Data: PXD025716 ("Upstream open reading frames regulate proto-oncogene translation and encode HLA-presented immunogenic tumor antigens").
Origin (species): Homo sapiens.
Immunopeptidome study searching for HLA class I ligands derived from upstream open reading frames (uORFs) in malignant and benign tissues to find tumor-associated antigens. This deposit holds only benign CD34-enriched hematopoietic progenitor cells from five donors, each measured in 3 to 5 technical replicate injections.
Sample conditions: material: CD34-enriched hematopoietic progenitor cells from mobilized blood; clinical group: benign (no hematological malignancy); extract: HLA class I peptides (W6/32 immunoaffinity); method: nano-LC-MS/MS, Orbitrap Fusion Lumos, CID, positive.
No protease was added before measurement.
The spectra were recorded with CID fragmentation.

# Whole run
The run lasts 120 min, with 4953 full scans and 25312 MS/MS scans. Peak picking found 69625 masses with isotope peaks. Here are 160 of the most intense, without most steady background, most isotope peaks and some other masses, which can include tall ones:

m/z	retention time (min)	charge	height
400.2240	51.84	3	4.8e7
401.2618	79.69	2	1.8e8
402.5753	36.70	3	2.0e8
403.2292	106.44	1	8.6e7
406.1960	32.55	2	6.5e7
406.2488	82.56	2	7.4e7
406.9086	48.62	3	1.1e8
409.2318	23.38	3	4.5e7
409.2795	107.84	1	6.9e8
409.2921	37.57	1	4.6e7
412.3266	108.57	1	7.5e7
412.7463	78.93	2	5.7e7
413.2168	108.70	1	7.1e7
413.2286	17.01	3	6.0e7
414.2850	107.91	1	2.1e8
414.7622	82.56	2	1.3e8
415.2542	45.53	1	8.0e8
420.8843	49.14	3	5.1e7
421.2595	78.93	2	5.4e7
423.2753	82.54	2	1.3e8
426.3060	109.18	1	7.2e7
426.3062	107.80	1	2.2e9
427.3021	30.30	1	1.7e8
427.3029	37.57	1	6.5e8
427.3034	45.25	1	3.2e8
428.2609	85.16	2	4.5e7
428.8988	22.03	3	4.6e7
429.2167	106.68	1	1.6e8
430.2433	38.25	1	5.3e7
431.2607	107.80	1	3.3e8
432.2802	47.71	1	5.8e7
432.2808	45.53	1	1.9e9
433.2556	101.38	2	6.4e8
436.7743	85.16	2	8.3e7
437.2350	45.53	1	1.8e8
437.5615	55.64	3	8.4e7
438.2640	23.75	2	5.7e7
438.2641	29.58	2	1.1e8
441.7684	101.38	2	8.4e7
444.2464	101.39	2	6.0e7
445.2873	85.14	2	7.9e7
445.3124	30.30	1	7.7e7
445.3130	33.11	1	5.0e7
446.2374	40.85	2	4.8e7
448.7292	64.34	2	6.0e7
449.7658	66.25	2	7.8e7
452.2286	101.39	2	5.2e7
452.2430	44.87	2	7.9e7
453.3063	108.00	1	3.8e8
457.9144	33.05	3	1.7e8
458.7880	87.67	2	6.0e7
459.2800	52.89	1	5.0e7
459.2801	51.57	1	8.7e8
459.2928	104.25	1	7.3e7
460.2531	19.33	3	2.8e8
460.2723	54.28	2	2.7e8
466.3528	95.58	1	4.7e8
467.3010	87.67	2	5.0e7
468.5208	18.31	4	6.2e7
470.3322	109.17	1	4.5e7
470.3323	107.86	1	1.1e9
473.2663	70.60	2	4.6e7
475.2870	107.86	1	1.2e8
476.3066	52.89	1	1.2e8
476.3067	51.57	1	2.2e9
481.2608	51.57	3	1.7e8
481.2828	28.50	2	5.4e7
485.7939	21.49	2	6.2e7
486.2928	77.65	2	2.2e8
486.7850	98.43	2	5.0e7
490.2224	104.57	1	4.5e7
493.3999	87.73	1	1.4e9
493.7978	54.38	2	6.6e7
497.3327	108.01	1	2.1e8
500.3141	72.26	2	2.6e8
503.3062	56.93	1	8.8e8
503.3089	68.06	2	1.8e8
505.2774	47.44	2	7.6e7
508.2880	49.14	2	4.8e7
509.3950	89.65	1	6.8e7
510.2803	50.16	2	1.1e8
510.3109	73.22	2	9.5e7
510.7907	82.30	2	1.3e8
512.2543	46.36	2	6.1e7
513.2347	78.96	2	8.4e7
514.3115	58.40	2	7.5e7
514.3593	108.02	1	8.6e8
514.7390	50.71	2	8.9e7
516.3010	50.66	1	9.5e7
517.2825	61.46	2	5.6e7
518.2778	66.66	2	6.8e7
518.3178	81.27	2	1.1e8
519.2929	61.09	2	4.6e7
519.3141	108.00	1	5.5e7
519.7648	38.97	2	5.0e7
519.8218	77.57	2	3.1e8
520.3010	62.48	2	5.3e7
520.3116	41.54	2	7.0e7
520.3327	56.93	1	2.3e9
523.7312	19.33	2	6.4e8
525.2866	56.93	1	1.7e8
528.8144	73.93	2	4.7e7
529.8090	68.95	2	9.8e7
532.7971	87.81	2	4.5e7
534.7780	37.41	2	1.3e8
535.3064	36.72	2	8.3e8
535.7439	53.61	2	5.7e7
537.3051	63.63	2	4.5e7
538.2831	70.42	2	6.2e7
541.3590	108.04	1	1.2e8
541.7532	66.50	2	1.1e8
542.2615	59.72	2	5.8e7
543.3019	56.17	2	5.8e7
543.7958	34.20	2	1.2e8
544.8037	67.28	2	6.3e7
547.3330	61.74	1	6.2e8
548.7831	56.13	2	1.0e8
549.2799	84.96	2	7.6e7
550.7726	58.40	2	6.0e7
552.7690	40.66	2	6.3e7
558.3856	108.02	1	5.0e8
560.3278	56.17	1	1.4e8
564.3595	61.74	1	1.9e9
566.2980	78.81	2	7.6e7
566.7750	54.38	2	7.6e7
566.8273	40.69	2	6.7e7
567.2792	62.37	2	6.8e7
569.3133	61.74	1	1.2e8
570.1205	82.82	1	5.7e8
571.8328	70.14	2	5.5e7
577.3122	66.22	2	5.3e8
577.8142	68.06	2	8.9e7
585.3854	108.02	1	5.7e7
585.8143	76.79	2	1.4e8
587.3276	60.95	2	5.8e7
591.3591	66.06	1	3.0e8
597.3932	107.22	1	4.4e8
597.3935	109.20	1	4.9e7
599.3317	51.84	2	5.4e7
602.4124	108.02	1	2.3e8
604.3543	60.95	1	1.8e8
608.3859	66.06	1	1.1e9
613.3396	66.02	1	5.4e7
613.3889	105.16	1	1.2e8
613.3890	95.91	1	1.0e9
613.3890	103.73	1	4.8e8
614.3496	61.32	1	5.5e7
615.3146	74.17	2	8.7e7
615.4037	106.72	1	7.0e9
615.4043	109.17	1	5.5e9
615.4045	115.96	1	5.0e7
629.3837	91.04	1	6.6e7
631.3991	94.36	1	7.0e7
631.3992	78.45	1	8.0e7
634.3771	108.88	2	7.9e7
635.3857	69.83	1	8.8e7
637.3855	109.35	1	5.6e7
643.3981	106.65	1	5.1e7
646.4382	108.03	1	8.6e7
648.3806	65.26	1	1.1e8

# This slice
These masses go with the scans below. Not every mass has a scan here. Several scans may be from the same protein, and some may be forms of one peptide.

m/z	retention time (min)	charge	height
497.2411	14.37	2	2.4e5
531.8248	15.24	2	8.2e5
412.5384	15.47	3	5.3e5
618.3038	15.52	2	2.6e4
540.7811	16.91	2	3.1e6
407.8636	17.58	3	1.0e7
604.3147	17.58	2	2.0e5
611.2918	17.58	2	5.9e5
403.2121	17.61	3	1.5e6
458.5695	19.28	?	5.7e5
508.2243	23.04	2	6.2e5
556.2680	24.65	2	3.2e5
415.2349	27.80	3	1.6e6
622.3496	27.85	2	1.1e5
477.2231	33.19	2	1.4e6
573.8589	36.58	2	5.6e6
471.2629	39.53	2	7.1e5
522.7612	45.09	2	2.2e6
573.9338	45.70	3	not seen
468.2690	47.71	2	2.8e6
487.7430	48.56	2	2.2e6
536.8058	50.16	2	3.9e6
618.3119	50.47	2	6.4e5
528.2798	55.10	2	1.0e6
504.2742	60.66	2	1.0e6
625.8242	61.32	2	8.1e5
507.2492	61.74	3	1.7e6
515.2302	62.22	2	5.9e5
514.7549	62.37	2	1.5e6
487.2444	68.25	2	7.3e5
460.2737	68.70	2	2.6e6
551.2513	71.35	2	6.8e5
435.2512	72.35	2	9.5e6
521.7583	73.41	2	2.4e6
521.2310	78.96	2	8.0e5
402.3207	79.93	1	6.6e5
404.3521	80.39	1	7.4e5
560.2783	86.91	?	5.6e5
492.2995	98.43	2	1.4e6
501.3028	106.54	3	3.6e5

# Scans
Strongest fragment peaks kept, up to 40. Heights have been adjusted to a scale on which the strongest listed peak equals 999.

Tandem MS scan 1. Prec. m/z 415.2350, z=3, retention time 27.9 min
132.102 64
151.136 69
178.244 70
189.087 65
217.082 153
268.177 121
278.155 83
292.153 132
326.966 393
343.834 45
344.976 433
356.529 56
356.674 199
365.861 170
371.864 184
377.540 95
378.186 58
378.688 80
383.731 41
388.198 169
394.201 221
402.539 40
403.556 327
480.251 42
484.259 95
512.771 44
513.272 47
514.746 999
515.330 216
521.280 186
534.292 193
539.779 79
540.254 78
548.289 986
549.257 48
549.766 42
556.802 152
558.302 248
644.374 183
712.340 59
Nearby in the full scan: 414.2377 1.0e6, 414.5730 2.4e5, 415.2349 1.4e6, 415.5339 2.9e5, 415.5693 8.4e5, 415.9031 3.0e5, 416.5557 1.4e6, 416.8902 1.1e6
Peak annotations:
mz,ion
132.10,y1
515.33,y5
644.37,y6
480.25,y8^2+
558.30,y9^2+
521.28,b8^2+
556.80,b9^2+
268.18,b2-NH3
292.15,b4-NH3^2+
712.34,b5-NH3
356.67,b5-NH3^2+
484.26,b7-NH3^2+
512.77,b8-NH3^2+
548.29,b9-NH3^2+
513.27,b8-NH3^2+ isotope
Ranked matches: {"KRWEEVRGAL": "99%"}
From: Thromboxane-A synthase (TBXAS1, P24557)

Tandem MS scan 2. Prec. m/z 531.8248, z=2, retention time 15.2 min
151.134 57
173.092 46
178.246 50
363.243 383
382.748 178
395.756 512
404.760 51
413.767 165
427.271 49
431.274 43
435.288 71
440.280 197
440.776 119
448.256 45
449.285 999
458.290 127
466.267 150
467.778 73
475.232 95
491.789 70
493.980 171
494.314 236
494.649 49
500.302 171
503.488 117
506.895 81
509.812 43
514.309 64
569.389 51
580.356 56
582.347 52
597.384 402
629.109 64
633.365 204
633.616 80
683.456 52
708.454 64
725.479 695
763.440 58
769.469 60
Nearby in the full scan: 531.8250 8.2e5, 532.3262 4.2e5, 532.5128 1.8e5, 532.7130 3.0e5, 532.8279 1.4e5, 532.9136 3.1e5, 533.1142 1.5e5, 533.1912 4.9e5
Peak annotations:
mz,ion
466.27,y4
467.78,y8^2+
597.38,b5
725.48,b6
363.24,b6^2+
413.77,b7^2+
449.29,b8^2+
448.26,y4-H2O
633.37,y6-NH3
580.36,b5-NH3
708.45,b6-NH3
404.76,b7-H2O^2+
440.28,b8-H2O^2+
440.78,b8-NH3^2+
569.39,a5
173.09,int(TA)
Ranked matches: {"KRQAIKTAF": "99%"}
From: DNA excision repair protein ERCC-5 (ERCC5, P28715)

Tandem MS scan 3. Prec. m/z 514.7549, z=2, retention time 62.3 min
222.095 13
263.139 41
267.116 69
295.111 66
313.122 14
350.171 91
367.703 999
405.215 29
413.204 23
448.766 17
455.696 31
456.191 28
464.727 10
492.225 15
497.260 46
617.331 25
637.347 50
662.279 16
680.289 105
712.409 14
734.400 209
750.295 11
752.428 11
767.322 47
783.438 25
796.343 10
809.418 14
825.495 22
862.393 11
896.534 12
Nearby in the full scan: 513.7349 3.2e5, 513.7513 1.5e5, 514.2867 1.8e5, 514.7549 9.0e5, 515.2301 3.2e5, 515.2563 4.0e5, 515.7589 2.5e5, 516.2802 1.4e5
Peak annotations:
mz,ion
637.35,y5
734.40,y6
367.70,y6^2+
295.11,b2
267.12,a2
Ranked matches: {"MYPPAFRF": "90%"}
From: Thromboxane-A synthase (TBXAS1, P24557)

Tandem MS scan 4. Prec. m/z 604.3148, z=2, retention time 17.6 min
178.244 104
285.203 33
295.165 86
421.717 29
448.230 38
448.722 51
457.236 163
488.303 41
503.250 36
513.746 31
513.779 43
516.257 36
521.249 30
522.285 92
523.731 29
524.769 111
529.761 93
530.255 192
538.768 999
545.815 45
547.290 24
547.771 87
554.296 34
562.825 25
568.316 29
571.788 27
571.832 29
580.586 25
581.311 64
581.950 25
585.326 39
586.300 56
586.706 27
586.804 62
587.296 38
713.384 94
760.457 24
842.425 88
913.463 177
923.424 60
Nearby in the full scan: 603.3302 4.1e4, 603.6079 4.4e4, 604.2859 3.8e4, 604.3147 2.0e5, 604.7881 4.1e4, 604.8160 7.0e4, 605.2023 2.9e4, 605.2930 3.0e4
Peak annotations:
mz,ion
295.17,y2
923.42,y7
285.20,b2
585.33,b4
713.38,b5
842.43,b6
421.72,b6^2+
913.46,b7
457.24,b7^2+
538.77,b8^2+
448.23,b7-H2O^2+
448.72,b7-NH3^2+
529.76,b8-H2O^2+
530.26,b8-NH3^2+
Ranked matches: {"KRHYQEAYL": "99%"}
From: Nuclear receptor coactivator 3 (NCOA3, Q9Y6Q9)

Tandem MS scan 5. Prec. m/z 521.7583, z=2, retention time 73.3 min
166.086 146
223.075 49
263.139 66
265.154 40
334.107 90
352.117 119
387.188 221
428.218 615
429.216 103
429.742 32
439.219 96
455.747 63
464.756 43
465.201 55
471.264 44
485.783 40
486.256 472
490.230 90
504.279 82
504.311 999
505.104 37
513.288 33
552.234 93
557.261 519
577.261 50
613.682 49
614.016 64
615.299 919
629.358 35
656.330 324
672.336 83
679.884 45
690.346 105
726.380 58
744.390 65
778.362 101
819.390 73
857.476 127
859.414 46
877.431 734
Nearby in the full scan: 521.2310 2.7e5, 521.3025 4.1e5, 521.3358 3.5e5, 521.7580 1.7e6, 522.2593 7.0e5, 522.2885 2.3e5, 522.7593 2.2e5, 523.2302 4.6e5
Peak annotations:
mz,ion
166.09,y1
265.15,y2
428.22,y3
557.26,y4
656.33,y5
387.19,b4
486.26,b5
615.30,b6
778.36,b7
877.43,b8
859.41,b8-H2O
263.14,int(YV)
Ranked matches: {"SEAVVEYVF": "99%"}
From: Staphylococcal nuclease domain-containing protein 1 (SND1, Q7KZF4)
Probable co-eluting peptide: NFDLSIEGM(ox) [z=2] - y2 223.08, y3 352.12, y4 465.20, b4 490.23, y5 552.23, b5 577.26, b6 690.35, b7 819.39

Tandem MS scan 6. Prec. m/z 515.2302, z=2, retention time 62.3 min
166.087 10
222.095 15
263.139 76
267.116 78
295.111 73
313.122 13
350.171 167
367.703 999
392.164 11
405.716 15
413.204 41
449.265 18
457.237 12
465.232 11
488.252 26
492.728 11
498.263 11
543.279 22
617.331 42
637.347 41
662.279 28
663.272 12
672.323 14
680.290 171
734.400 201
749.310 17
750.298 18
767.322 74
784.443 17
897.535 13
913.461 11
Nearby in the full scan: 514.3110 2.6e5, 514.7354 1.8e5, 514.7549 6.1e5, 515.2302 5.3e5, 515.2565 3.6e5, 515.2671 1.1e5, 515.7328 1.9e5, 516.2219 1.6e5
Peak annotations:
mz,ion
166.09,y1
263.14,y2
350.17,y3
680.29,b6
767.32,b7
662.28,b6-H2O
749.31,b7-H2O
750.30,b7-NH3
Ranked matches: {"NYSDSISPF": "90%"}
From: CLIP-associating protein 2 (CLASP2, O75122)

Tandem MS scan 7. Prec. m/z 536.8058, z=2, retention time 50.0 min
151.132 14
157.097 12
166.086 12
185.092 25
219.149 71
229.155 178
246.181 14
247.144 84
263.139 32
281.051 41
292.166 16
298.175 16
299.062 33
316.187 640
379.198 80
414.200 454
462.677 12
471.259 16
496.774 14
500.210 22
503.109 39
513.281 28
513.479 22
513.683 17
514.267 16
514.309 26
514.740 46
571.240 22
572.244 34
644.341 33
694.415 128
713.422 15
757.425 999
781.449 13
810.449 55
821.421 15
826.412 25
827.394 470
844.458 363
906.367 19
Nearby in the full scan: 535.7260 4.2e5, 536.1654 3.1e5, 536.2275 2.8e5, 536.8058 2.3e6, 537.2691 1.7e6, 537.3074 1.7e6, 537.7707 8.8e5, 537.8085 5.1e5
Peak annotations:
mz,ion
229.16,y2
316.19,y3
694.42,y7
781.45,y8
292.17,b2
379.20,b3
644.34,b6
757.43,b7
844.46,b8
471.26,b9^2+
298.18,y3-H2O
157.10,int(SP-CO)
185.09,int(SP)
Ranked matches: {"KYSPPAISPL": "99%"}
From: Ubiquitin carboxyl-terminal hydrolase 10 (USP10, Q14694)

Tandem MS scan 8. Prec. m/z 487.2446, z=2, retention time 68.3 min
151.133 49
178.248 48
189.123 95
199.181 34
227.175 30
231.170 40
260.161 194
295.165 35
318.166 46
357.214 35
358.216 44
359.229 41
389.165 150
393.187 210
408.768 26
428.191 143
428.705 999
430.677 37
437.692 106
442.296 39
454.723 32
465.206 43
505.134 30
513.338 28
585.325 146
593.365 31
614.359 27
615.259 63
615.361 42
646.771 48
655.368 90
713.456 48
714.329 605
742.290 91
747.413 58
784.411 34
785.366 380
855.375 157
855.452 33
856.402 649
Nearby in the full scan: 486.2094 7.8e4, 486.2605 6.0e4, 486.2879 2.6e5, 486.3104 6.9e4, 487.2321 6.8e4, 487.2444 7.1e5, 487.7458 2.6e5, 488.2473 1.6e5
Peak annotations:
mz,ion
189.12,y2
260.16,y3
359.23,y4
585.33,y6
389.17,b3
615.26,b5
714.33,b6
785.37,b7
856.40,b8
Ranked matches: {"WMAPEVAAV": "99%"}
From: Mitogen-activated protein kinase kinase kinase kinase 1 (MAP4K1, Q92918) (or a close relative)
Probable co-eluting peptide: LLDEAIEAV [z=2] - b2 227.18, y3 318.17, b6 655.37, b7 784.41, b8 855.45

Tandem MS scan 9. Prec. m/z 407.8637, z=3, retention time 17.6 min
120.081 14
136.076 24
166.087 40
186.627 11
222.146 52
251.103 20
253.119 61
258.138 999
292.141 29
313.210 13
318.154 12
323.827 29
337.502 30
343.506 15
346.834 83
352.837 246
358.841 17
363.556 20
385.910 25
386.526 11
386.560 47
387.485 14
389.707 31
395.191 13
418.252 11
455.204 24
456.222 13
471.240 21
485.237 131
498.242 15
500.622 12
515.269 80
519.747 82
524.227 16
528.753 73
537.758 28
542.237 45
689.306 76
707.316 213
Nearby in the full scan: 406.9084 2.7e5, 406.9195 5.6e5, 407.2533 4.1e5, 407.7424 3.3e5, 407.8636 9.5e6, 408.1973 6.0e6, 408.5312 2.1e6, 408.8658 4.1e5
Peak annotations:
mz,ion
166.09,y1
253.12,y2
707.32,y6
313.21,b2
515.27,b4
258.14,b4^2+
485.24,b8^2+
528.75,b9^2+
689.31,y6-H2O
498.24,b4-NH3
395.19,b7-NH3^2+
519.75,b9-H2O^2+
251.10,int(YS)
292.14,int(PGH)
455.20,int(PGHY)
456.22,int(RSDP)
542.24,int(PGHYS)
120.08,immonium F
136.08,immonium Y
Ranked matches: {"RRSDPGHYSF": "90%"}
From: Proteasome subunit beta type-8 (PSMB8, P28062)

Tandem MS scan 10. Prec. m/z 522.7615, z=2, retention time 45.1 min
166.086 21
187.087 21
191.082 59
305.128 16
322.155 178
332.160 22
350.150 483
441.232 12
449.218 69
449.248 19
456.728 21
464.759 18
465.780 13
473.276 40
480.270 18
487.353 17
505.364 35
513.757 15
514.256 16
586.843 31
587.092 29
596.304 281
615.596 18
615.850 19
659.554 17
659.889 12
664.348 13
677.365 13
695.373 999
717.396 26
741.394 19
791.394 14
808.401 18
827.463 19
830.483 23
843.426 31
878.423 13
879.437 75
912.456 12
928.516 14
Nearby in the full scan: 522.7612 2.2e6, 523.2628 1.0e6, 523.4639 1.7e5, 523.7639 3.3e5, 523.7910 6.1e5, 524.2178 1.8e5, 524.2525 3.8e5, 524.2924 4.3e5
Peak annotations:
mz,ion
166.09,y1
596.30,y6
695.37,y7
441.23,y8^2+
350.15,b2
449.22,b3
664.35,b5
808.40,b7
879.44,b8
677.37,y7-H2O
322.16,a2
513.76,parent-H2O^2+
514.26,parent-H2O^2+ isotope
Ranked matches: {"YWVSKGSAF": "99%"}
From: Phenylalanine--tRNA ligase alpha subunit (FARSA, Q9Y285)

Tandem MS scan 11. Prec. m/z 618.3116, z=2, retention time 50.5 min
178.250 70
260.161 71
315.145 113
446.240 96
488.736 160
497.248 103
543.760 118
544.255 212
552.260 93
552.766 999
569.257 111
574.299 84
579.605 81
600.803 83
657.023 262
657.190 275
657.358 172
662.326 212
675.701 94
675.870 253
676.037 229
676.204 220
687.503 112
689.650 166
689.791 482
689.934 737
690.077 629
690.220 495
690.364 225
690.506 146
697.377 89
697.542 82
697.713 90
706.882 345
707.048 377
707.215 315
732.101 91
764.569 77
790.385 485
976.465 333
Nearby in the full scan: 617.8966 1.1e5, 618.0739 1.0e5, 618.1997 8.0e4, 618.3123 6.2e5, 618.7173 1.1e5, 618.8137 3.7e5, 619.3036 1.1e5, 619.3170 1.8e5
Peak annotations:
mz,ion
260.16,y2
446.24,y3
574.30,y4
662.33,b5
790.39,b6
976.47,b7
488.74,b7^2+
552.77,b8^2+
543.76,b8-H2O^2+
544.26,b8-NH3^2+
Ranked matches: {"VRNYEQWQL": "99%"}
From: E3 ubiquitin-protein ligase Itchy homolog (ITCH, Q96J02)

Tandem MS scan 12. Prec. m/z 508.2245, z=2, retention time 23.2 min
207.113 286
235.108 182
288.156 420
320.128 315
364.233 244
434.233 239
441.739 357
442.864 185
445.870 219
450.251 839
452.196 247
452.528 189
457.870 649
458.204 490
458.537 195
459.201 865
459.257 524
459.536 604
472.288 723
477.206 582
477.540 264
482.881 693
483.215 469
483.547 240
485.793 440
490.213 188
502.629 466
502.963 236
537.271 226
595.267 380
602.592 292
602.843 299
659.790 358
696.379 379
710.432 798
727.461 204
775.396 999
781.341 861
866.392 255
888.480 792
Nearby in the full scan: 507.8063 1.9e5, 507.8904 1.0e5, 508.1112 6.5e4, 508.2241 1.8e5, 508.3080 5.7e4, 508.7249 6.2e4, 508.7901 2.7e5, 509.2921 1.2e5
Peak annotations:
mz,ion
537.27,y5
781.34,y7
235.11,b2
866.39,b8
207.11,a2
Ranked matches: {"SFDEGKTTM": "90%"}
From: Condensin-2 complex subunit H2 (NCAPH2, Q6IBW4)

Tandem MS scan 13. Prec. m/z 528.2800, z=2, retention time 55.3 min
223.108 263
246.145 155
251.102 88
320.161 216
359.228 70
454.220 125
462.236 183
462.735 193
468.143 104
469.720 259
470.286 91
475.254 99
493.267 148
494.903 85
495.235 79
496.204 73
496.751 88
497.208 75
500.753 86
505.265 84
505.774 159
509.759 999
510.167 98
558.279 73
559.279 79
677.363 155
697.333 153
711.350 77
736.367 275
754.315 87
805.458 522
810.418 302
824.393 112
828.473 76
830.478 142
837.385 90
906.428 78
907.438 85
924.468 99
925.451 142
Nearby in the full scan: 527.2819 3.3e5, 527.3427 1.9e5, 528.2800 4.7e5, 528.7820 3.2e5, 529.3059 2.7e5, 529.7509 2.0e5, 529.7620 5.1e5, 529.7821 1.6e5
Peak annotations:
mz,ion
246.15,y2
359.23,y3
677.36,y6
805.46,y7
251.10,b2
697.33,b6
810.42,b7
924.47,b8
462.74,b8^2+
907.44,b8-NH3
454.22,b8-NH3^2+
223.11,a2
Ranked matches: {"SYKNGFLNL": "99%"}
From: Ubiquitin-like modifier-activating enzyme 1 (UBA1, P22314)

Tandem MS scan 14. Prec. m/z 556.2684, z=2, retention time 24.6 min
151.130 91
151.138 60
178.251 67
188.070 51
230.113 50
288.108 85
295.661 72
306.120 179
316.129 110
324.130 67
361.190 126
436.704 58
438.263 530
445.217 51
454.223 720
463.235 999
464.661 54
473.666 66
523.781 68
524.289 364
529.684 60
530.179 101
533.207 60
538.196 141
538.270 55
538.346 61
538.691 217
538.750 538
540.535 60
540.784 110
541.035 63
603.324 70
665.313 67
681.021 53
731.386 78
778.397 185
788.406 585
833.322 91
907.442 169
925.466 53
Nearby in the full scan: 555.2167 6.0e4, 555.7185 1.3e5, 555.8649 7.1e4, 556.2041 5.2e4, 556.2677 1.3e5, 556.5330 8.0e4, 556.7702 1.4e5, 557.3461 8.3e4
Peak annotations:
mz,ion
603.32,y4
731.39,y5
788.41,y6
925.47,y7
463.24,y7^2+
324.13,b3
665.31,b6
778.40,b7
907.44,b8
454.22,b8^2+
316.13,y2-H2O
306.12,b3-H2O
445.22,b8-H2O^2+
Ranked matches: {"GEHGQRIEW": "99%"}
From: 28S rRNA (uridine-N(3))-methyltransferase (SPOUT1, Q5T280)

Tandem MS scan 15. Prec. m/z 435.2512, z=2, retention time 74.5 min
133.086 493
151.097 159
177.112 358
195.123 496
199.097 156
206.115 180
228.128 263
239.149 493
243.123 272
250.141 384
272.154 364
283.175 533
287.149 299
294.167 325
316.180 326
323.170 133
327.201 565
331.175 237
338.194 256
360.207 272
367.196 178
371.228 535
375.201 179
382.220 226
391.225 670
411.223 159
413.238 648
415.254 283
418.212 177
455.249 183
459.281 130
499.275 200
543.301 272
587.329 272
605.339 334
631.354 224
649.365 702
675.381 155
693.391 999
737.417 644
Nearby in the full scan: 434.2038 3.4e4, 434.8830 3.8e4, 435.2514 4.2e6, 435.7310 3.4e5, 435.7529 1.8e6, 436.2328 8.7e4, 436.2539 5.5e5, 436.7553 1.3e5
Peak annotations: -
Ranked matches: none found

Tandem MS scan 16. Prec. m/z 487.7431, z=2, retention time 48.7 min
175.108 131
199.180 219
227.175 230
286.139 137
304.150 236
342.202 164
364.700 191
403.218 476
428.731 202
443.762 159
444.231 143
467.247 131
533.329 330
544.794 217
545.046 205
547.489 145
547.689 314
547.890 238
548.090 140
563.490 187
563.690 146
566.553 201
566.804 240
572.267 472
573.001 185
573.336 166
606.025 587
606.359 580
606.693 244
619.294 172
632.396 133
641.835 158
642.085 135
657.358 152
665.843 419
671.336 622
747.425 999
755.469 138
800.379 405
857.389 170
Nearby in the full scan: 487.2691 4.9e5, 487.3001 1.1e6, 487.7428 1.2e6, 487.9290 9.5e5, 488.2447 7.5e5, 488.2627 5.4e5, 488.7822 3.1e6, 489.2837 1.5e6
Peak annotations:
mz,ion
175.11,y2
304.15,y3
403.22,y4
619.29,y6
572.27,b5
671.34,b6
800.38,b7
286.14,y3-H2O
Ranked matches: {"NLQSEVEGV": "70%", "NSEQIVEVG": "30%"}
More than one sequence is compatible with the scan.
From: Vesicle-associated membrane protein 8 (VAMP8, Q9BV40), if the peptide is right

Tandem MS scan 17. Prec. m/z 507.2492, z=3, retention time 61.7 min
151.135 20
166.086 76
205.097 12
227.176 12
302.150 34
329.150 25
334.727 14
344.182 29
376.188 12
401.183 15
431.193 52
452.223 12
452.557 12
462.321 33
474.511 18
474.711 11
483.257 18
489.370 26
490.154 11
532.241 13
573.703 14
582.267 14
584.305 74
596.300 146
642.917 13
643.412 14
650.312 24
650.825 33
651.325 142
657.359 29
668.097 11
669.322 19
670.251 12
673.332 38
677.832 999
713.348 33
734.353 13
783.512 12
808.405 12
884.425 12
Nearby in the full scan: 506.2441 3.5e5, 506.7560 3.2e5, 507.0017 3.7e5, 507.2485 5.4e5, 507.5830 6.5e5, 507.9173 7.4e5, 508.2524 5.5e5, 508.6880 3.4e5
Peak annotations:
mz,ion
166.09,y1
329.15,y2
582.27,b4
596.30,b9^2+
677.83,b10^2+
669.32,b10-NH3^2+
Ranked matches: {"RYFDPLRNEYF": "90%"}
From: Potassium voltage-gated channel subfamily A member 1 (KCNA1, Q09470) (or a close relative)

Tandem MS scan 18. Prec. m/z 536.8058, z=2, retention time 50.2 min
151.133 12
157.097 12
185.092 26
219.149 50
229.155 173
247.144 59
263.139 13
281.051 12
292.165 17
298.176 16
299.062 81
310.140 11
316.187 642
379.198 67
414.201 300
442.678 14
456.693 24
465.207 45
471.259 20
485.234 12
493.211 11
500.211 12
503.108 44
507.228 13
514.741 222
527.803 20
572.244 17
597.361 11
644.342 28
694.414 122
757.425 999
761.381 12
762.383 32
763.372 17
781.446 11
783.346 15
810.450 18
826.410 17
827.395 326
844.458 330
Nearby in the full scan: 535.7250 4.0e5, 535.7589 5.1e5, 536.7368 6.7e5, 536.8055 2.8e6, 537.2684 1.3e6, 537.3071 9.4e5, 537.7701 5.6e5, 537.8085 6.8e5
The same precursor as scan 7 and at about the same time. Recurring here: that scan's b6, b7, b8, b9^2+, y2, y3, y7 and y8.
Peak annotations:
mz,ion
229.16,y2
316.19,y3
597.36,y6
694.41,y7
781.45,y8
292.17,b2
379.20,b3
644.34,b6
757.43,b7
844.46,b8
471.26,b9^2+
298.18,y3-H2O
527.80,parent-H2O^2+
157.10,int(SP-CO)
185.09,int(SP)
Ranked matches: {"KYSPPAISPL": "99%"}
From: Ubiquitin carboxyl-terminal hydrolase 10 (USP10, Q14694)

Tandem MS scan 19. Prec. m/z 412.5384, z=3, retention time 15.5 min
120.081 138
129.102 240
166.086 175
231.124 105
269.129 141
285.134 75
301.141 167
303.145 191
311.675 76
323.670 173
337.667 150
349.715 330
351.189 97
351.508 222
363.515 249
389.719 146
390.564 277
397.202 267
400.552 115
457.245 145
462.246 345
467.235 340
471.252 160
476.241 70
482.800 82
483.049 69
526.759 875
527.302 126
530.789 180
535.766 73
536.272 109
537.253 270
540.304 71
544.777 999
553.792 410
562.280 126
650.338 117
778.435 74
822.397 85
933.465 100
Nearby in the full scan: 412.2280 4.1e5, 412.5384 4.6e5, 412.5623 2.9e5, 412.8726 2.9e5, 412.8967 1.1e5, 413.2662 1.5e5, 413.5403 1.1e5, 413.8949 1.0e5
Peak annotations:
mz,ion
166.09,y1
303.15,y2
562.28,y4
351.19,b3
337.67,b5^2+
933.47,b7
467.24,b7^2+
535.77,b8^2+
285.13,y2-H2O
526.76,b8-H2O^2+
397.20,int(HMK)
120.08,immonium F
Ranked matches: {"GRHWHMKHF": "99%"}
From: Prickle-like protein 1 (PRICKLE1, Q96MT3) (or a close relative)
Probable co-eluting peptide: HRNELKYFK [z=3] - y3 457.25, b4 537.25, b5 650.34, b6 778.44

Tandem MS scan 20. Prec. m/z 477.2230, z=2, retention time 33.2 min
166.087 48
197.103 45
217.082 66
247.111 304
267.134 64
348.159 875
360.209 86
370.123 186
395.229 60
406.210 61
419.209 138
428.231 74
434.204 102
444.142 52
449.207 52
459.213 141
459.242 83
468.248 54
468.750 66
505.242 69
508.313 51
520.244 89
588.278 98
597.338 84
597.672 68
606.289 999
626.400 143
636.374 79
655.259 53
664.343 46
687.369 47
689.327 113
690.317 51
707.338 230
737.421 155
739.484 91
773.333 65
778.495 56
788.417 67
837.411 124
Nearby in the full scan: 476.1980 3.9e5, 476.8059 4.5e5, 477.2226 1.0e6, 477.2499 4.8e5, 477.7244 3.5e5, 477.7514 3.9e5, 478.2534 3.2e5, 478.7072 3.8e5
Peak annotations:
mz,ion
247.11,y2
348.16,y3
449.21,y4
520.24,y5
434.20,b4
505.24,b5
606.29,b6
707.34,b7
588.28,b6-H2O
689.33,b7-H2O
690.32,b7-NH3
406.21,a4
Ranked matches: {"YAAQATTPM": "99%"}
From: RNA-binding protein 14 (RBM14, Q96PK6)
Probable co-eluting peptide: SETGALKTF [z=2] - y1 166.09, b2 217.08, y2 267.13, y3 395.23, y4 508.31, y6 636.37, b7 687.37, y7 737.42, b8 788.42

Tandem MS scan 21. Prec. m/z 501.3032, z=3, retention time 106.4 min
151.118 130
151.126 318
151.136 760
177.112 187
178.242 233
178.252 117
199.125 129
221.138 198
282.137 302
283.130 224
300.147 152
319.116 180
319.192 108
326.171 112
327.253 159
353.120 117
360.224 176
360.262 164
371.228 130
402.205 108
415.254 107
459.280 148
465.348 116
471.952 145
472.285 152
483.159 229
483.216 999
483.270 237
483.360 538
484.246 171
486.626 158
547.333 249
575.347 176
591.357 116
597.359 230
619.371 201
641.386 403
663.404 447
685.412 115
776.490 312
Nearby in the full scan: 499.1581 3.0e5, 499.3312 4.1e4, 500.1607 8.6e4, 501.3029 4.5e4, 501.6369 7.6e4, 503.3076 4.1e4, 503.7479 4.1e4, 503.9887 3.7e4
Peak annotations: -
Ranked matches: unassigned

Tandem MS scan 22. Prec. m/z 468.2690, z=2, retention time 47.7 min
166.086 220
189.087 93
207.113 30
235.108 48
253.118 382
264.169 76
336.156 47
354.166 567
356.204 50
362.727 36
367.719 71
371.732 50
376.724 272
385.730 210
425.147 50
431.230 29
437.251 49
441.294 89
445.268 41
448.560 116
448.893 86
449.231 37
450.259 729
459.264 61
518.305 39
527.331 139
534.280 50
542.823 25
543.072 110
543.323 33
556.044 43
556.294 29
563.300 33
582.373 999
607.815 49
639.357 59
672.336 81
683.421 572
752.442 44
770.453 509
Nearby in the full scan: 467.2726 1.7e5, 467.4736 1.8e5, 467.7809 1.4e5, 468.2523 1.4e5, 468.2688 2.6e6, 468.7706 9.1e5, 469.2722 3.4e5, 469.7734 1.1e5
Peak annotations:
mz,ion
166.09,y1
253.12,y2
354.17,y3
356.20,b4
582.37,b6
683.42,b7
770.45,b8
385.73,b8^2+
235.11,y2-H2O
336.16,y3-H2O
752.44,b8-H2O
376.72,b8-H2O^2+
459.26,parent-H2O^2+
189.09,int(TS)
Ranked matches: {"GRAALITSF": "75%", "QARLLTSF": "20%"}
More than one sequence is compatible with the scan.
From: Polyamine-transporting ATPase 13A3 (ATP13A3, Q9H7F0), if the peptide is right

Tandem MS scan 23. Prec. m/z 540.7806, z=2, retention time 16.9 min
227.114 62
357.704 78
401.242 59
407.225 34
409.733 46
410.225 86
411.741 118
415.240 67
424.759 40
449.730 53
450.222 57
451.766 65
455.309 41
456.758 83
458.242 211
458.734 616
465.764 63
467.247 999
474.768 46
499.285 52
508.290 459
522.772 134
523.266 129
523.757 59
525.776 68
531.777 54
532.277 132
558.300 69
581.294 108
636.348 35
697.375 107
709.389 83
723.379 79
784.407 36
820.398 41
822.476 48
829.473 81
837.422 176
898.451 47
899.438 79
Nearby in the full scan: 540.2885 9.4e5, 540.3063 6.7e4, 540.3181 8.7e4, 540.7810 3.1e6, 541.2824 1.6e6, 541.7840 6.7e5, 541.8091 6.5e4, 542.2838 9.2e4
Peak annotations:
mz,ion
523.27,y4
636.35,y5
723.38,y6
837.42,y7
558.30,b5
357.70,b6^2+
458.24,b8^2+
820.40,y7-NH3
227.11,b2-NH3
697.38,b6-NH3
784.41,b7-NH3
898.45,b8-NH3
449.73,b8-NH3^2+
531.78,parent-H2O^2+
Ranked matches: {"SRNSLRSNF": "99%"}
From: E3 ubiquitin-protein ligase MARCHF7 (MARCHF7, Q9H992)

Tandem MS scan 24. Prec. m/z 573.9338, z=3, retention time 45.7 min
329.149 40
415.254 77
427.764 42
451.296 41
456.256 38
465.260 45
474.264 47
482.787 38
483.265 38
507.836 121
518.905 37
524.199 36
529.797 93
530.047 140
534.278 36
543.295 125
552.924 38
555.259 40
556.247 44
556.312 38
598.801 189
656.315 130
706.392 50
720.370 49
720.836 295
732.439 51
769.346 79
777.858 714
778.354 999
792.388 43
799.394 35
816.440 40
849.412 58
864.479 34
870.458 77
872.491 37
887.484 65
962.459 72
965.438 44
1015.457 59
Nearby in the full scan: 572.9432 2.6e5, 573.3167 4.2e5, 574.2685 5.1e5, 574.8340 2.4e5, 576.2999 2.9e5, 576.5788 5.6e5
Peak annotations:
mz,ion
524.20,y4
792.39,b8
534.28,b10^2+
598.80,b11^2+
656.32,b12^2+
720.84,b13^2+
777.86,b14^2+
769.35,b14-NH3^2+
778.35,b14^2+ isotope
Ranked matches: {"GGKSIYGEKFEDENF": "90%"}
From: Peptidyl-prolyl cis-trans isomerase A (PPIA, P62937)

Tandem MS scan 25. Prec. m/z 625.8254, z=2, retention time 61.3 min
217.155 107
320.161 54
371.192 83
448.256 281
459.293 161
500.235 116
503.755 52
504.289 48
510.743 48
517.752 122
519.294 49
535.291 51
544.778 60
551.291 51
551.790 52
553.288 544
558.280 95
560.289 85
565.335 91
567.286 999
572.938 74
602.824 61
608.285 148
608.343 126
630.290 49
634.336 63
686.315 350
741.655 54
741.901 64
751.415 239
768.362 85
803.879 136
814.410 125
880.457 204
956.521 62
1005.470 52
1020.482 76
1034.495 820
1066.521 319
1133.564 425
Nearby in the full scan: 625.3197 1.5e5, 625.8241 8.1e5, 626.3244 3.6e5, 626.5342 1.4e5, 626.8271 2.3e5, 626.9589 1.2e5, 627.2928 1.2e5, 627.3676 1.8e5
Peak annotations:
mz,ion
217.16,y2
565.34,y5
751.42,y6
880.46,y7
1066.52,y9
371.19,b4
500.24,b5
686.32,b6
814.41,b7
1034.50,b9
517.75,b9^2+
1133.56,b10
567.29,b10^2+
558.28,b10-H2O^2+
320.16,int(GYV)
448.26,int(KGYV)
Ranked matches: {"ALGEEWKGYVV": "99%"}
From: Small ribosomal subunit protein eS6 (RPS6, P62753)

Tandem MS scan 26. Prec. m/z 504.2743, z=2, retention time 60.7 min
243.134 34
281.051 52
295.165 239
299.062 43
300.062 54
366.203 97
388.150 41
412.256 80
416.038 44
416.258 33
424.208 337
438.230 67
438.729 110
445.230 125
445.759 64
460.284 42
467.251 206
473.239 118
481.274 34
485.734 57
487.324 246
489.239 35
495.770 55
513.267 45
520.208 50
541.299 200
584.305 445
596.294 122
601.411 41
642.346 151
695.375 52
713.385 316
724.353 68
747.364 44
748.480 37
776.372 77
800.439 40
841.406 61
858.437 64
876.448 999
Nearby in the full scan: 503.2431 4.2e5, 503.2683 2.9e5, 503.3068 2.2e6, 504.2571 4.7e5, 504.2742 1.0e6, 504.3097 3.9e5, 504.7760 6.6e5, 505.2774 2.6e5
Peak annotations:
mz,ion
295.17,y2
366.20,y3
467.25,y4
596.29,y5
724.35,y6
412.26,b4
541.30,b5
642.35,b6
713.39,b7
876.45,b8
695.38,b7-H2O
858.44,b8-H2O
Ranked matches: {"ALVQETAYI": "99%"}
From: Lysyl oxidase homolog 3 (LOXL3, P58215)
Probable co-eluting peptide: AEAQLAYEL [z=2] - y3 424.21, b5 513.27, b6 584.31, b7 747.36

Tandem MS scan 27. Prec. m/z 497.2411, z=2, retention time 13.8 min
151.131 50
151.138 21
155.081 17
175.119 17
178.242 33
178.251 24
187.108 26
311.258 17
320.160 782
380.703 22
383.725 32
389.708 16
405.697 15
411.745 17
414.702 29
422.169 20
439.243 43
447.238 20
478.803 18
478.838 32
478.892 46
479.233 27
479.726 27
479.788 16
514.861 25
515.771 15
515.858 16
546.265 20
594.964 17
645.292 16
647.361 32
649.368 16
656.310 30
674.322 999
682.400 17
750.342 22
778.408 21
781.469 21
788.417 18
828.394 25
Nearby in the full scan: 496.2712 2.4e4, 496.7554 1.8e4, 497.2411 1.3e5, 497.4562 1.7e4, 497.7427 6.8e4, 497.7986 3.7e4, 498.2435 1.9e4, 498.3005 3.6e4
Peak annotations:
mz,ion
320.16,y3
750.34,y7
546.27,b5
674.32,b6
828.39,b8
414.70,b8^2+
656.31,b6-H2O
405.70,b8-H2O^2+
155.08,int(PG)
Ranked matches: {"SRSNTQPGF": "99%"}
From: E3 ubiquitin-protein ligase MARCHF7 (MARCHF7, Q9H992)

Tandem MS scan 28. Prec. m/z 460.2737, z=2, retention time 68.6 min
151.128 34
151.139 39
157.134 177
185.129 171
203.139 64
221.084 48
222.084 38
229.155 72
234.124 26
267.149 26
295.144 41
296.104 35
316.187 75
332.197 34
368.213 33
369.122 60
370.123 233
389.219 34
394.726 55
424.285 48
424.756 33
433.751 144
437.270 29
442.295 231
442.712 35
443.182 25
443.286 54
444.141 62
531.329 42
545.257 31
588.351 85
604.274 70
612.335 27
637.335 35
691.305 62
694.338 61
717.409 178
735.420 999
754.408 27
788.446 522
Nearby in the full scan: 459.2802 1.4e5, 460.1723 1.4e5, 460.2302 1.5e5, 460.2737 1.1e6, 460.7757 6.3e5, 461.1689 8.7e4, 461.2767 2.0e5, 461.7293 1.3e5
Peak annotations:
mz,ion
203.14,y2
389.22,y3
588.35,y5
735.42,y6
368.21,y6^2+
424.76,y7^2+
185.13,b2
332.20,b3
531.33,b5
717.41,b6
788.45,b7
394.73,b7^2+
157.13,a2
Ranked matches: {"ALFKAWAL": "99%"}
From: Interferon regulatory factor 4 (IRF4, Q15306)

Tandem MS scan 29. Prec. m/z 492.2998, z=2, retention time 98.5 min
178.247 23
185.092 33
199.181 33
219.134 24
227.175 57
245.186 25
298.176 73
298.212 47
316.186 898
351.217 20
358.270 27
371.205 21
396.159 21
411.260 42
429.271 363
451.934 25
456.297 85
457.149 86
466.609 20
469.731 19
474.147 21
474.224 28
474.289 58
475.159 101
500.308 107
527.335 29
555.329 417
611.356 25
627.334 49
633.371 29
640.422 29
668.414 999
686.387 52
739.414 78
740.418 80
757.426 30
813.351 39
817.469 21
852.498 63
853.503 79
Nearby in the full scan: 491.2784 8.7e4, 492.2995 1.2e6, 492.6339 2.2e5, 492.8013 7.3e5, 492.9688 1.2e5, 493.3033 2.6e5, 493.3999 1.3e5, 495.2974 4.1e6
Peak annotations:
mz,ion
219.13,y2
316.19,y3
429.27,y4
500.31,y5
686.39,y6
757.43,y7
227.18,b2
298.21,b3
555.33,b5
668.41,b6
852.50,b8
298.18,y3-H2O
411.26,y4-H2O
739.41,y7-H2O
199.18,a2
527.34,a5
640.42,a6
185.09,int(PS)
371.21,int(LAW)
Ranked matches: {"LLAWALPSL": "99%"}
From: Peptidoglycan recognition protein 1 (PGLYRP1, O75594)

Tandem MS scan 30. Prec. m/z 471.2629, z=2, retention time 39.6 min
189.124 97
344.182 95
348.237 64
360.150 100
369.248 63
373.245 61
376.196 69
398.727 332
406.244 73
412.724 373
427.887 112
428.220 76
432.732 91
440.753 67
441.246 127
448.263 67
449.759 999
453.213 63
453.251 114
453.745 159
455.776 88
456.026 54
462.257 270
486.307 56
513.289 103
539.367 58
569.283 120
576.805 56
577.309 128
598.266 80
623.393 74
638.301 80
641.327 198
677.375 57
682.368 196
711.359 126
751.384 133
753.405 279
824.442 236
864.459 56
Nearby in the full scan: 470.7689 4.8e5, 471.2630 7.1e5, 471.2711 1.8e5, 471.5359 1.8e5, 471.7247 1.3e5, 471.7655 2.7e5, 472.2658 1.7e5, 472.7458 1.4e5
Peak annotations:
mz,ion
189.12,y2
373.25,y4
569.28,b5
682.37,b6
753.41,b7
824.44,b8
412.72,b8^2+
462.26,parent-H2O^2+
Ranked matches: {"FQHGVIAAV": "95%"}
From: Proteasome subunit beta type-8 (PSMB8, P28062)

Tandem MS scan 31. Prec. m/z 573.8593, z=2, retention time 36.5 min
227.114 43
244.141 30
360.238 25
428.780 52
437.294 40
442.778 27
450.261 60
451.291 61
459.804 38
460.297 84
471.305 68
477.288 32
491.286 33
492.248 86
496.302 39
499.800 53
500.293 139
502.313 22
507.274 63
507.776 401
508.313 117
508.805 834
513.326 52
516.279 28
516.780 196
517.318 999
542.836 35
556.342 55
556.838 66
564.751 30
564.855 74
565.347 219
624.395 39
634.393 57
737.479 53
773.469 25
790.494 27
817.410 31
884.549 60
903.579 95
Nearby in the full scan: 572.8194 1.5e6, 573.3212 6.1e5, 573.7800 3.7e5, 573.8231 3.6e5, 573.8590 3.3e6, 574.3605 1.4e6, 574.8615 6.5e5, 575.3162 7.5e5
Peak annotations:
mz,ion
634.39,y5
790.49,y6
903.58,y7
244.14,b2
513.33,b4
451.29,b7^2+
508.31,b8^2+
773.47,y6-NH3
227.11,b2-NH3
496.30,b4-NH3
624.40,b5-NH3
737.48,b6-NH3
884.55,b7-NH3
442.78,b7-NH3^2+
499.80,b8-NH3^2+
564.86,parent-H2O^2+
565.35,parent-NH3^2+
Ranked matches: {"SRIRKLFNL": "99%"}
From: Small ribosomal subunit protein eS6 (RPS6, P62753)

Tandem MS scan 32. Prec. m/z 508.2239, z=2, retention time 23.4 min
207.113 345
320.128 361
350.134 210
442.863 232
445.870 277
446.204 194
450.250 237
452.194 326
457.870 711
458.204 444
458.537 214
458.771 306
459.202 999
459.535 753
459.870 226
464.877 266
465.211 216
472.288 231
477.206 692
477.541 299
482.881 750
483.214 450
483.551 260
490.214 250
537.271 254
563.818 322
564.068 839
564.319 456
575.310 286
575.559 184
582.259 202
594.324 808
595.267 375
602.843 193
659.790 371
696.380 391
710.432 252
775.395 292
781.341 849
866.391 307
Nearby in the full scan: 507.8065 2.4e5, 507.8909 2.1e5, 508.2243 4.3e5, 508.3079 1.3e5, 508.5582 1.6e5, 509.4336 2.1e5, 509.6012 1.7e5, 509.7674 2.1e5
Same precursor as scan 12 and at about the same time. Recurring here: scan 12's b8, y5 and y7.
Peak annotations:
mz,ion
537.27,y5
781.34,y7
350.13,b3
866.39,b8
207.11,a2
Ranked matches: {"SFDEGKTTM": "90%"}
From: Condensin-2 complex subunit H2 (NCAPH2, Q6IBW4)

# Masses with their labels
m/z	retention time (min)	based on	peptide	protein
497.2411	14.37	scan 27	SRSNTQPGF	MARCHF7
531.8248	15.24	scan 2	KRQAIKTAF	ERCC5
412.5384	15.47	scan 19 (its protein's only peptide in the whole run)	GRHWHMKHF	PRICKLE1 (or a close relative) (rests on one peptide)
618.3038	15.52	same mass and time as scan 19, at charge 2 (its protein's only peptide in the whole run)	GRHWHMKHF	PRICKLE1 (or a close relative) (rests on one peptide)
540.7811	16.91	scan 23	SRNSLRSNF	MARCHF7
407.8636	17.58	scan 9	RRSDPGHYSF	PSMB8
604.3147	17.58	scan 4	KRHYQEAYL	NCOA3
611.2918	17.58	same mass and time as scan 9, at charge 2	RRSDPGHYSF	PSMB8
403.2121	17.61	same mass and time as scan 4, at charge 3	KRHYQEAYL	NCOA3
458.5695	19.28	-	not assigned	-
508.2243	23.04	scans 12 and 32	SFDEGKTTM	NCAPH2
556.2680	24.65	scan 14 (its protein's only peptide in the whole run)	GEHGQRIEW	SPOUT1 (rests on one peptide)
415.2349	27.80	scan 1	KRWEEVRGAL	TBXAS1
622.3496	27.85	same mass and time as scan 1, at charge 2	KRWEEVRGAL	TBXAS1
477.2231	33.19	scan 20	YAAQATTPM	RBM14
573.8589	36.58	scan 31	SRIRKLFNL	RPS6
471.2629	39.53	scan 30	FQHGVIAAV	PSMB8
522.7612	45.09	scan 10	YWVSKGSAF	FARSA
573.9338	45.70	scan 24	GGKSIYGEKFEDENF	PPIA
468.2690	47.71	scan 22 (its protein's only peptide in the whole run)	GRAALITSF (uncertain)	ATP13A3, if the peptide is right (rests on one peptide)
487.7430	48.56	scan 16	NLQSEVEGV (uncertain)	VAMP8, if the peptide is right
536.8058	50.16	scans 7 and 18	KYSPPAISPL	USP10
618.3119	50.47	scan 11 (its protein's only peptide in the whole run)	VRNYEQWQL	ITCH (rests on one peptide)
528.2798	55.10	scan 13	SYKNGFLNL	UBA1
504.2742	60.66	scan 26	ALVQETAYI	LOXL3
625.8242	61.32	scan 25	ALGEEWKGYVV	RPS6
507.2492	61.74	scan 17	RYFDPLRNEYF	KCNA1 (or a close relative)
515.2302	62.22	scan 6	NYSDSISPF	CLASP2
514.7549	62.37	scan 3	MYPPAFRF	TBXAS1
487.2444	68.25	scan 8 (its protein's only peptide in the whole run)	WMAPEVAAV	MAP4K1 (or a close relative) (rests on one peptide)
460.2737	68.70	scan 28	ALFKAWAL	IRF4
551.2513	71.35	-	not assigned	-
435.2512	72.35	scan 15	probably an ethoxylated polymer, in a series with steps of C2H4O	-
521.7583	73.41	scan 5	SEAVVEYVF	SND1
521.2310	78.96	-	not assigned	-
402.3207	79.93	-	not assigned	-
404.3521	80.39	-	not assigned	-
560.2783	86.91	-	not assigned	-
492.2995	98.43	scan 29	LLAWALPSL	PGLYRP1
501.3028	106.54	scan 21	not assigned	-

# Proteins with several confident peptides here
- Scans 1 and 3: 2 peptides of Thromboxane-A synthase (TBXAS1, P24557). These scans cover residues 130-139 and 403-410 of its 533 residues.
- Scans 9 and 30: 2 peptides of Proteasome subunit beta type-8 (PSMB8, P28062). These scans cover residues 26-35 and 80-88 of its 276 residues.
- Scans 23 and 27: 2 peptides of E3 ubiquitin-protein ligase MARCHF7 (MARCHF7, Q9H992). These scans cover residues 218-226 and 234-242 of its 704 residues.
- Scans 25 and 31: 2 peptides of Small ribosomal subunit protein eS6 (RPS6, P62753). These scans cover residues 40-50 and 139-147 of its 249 residues.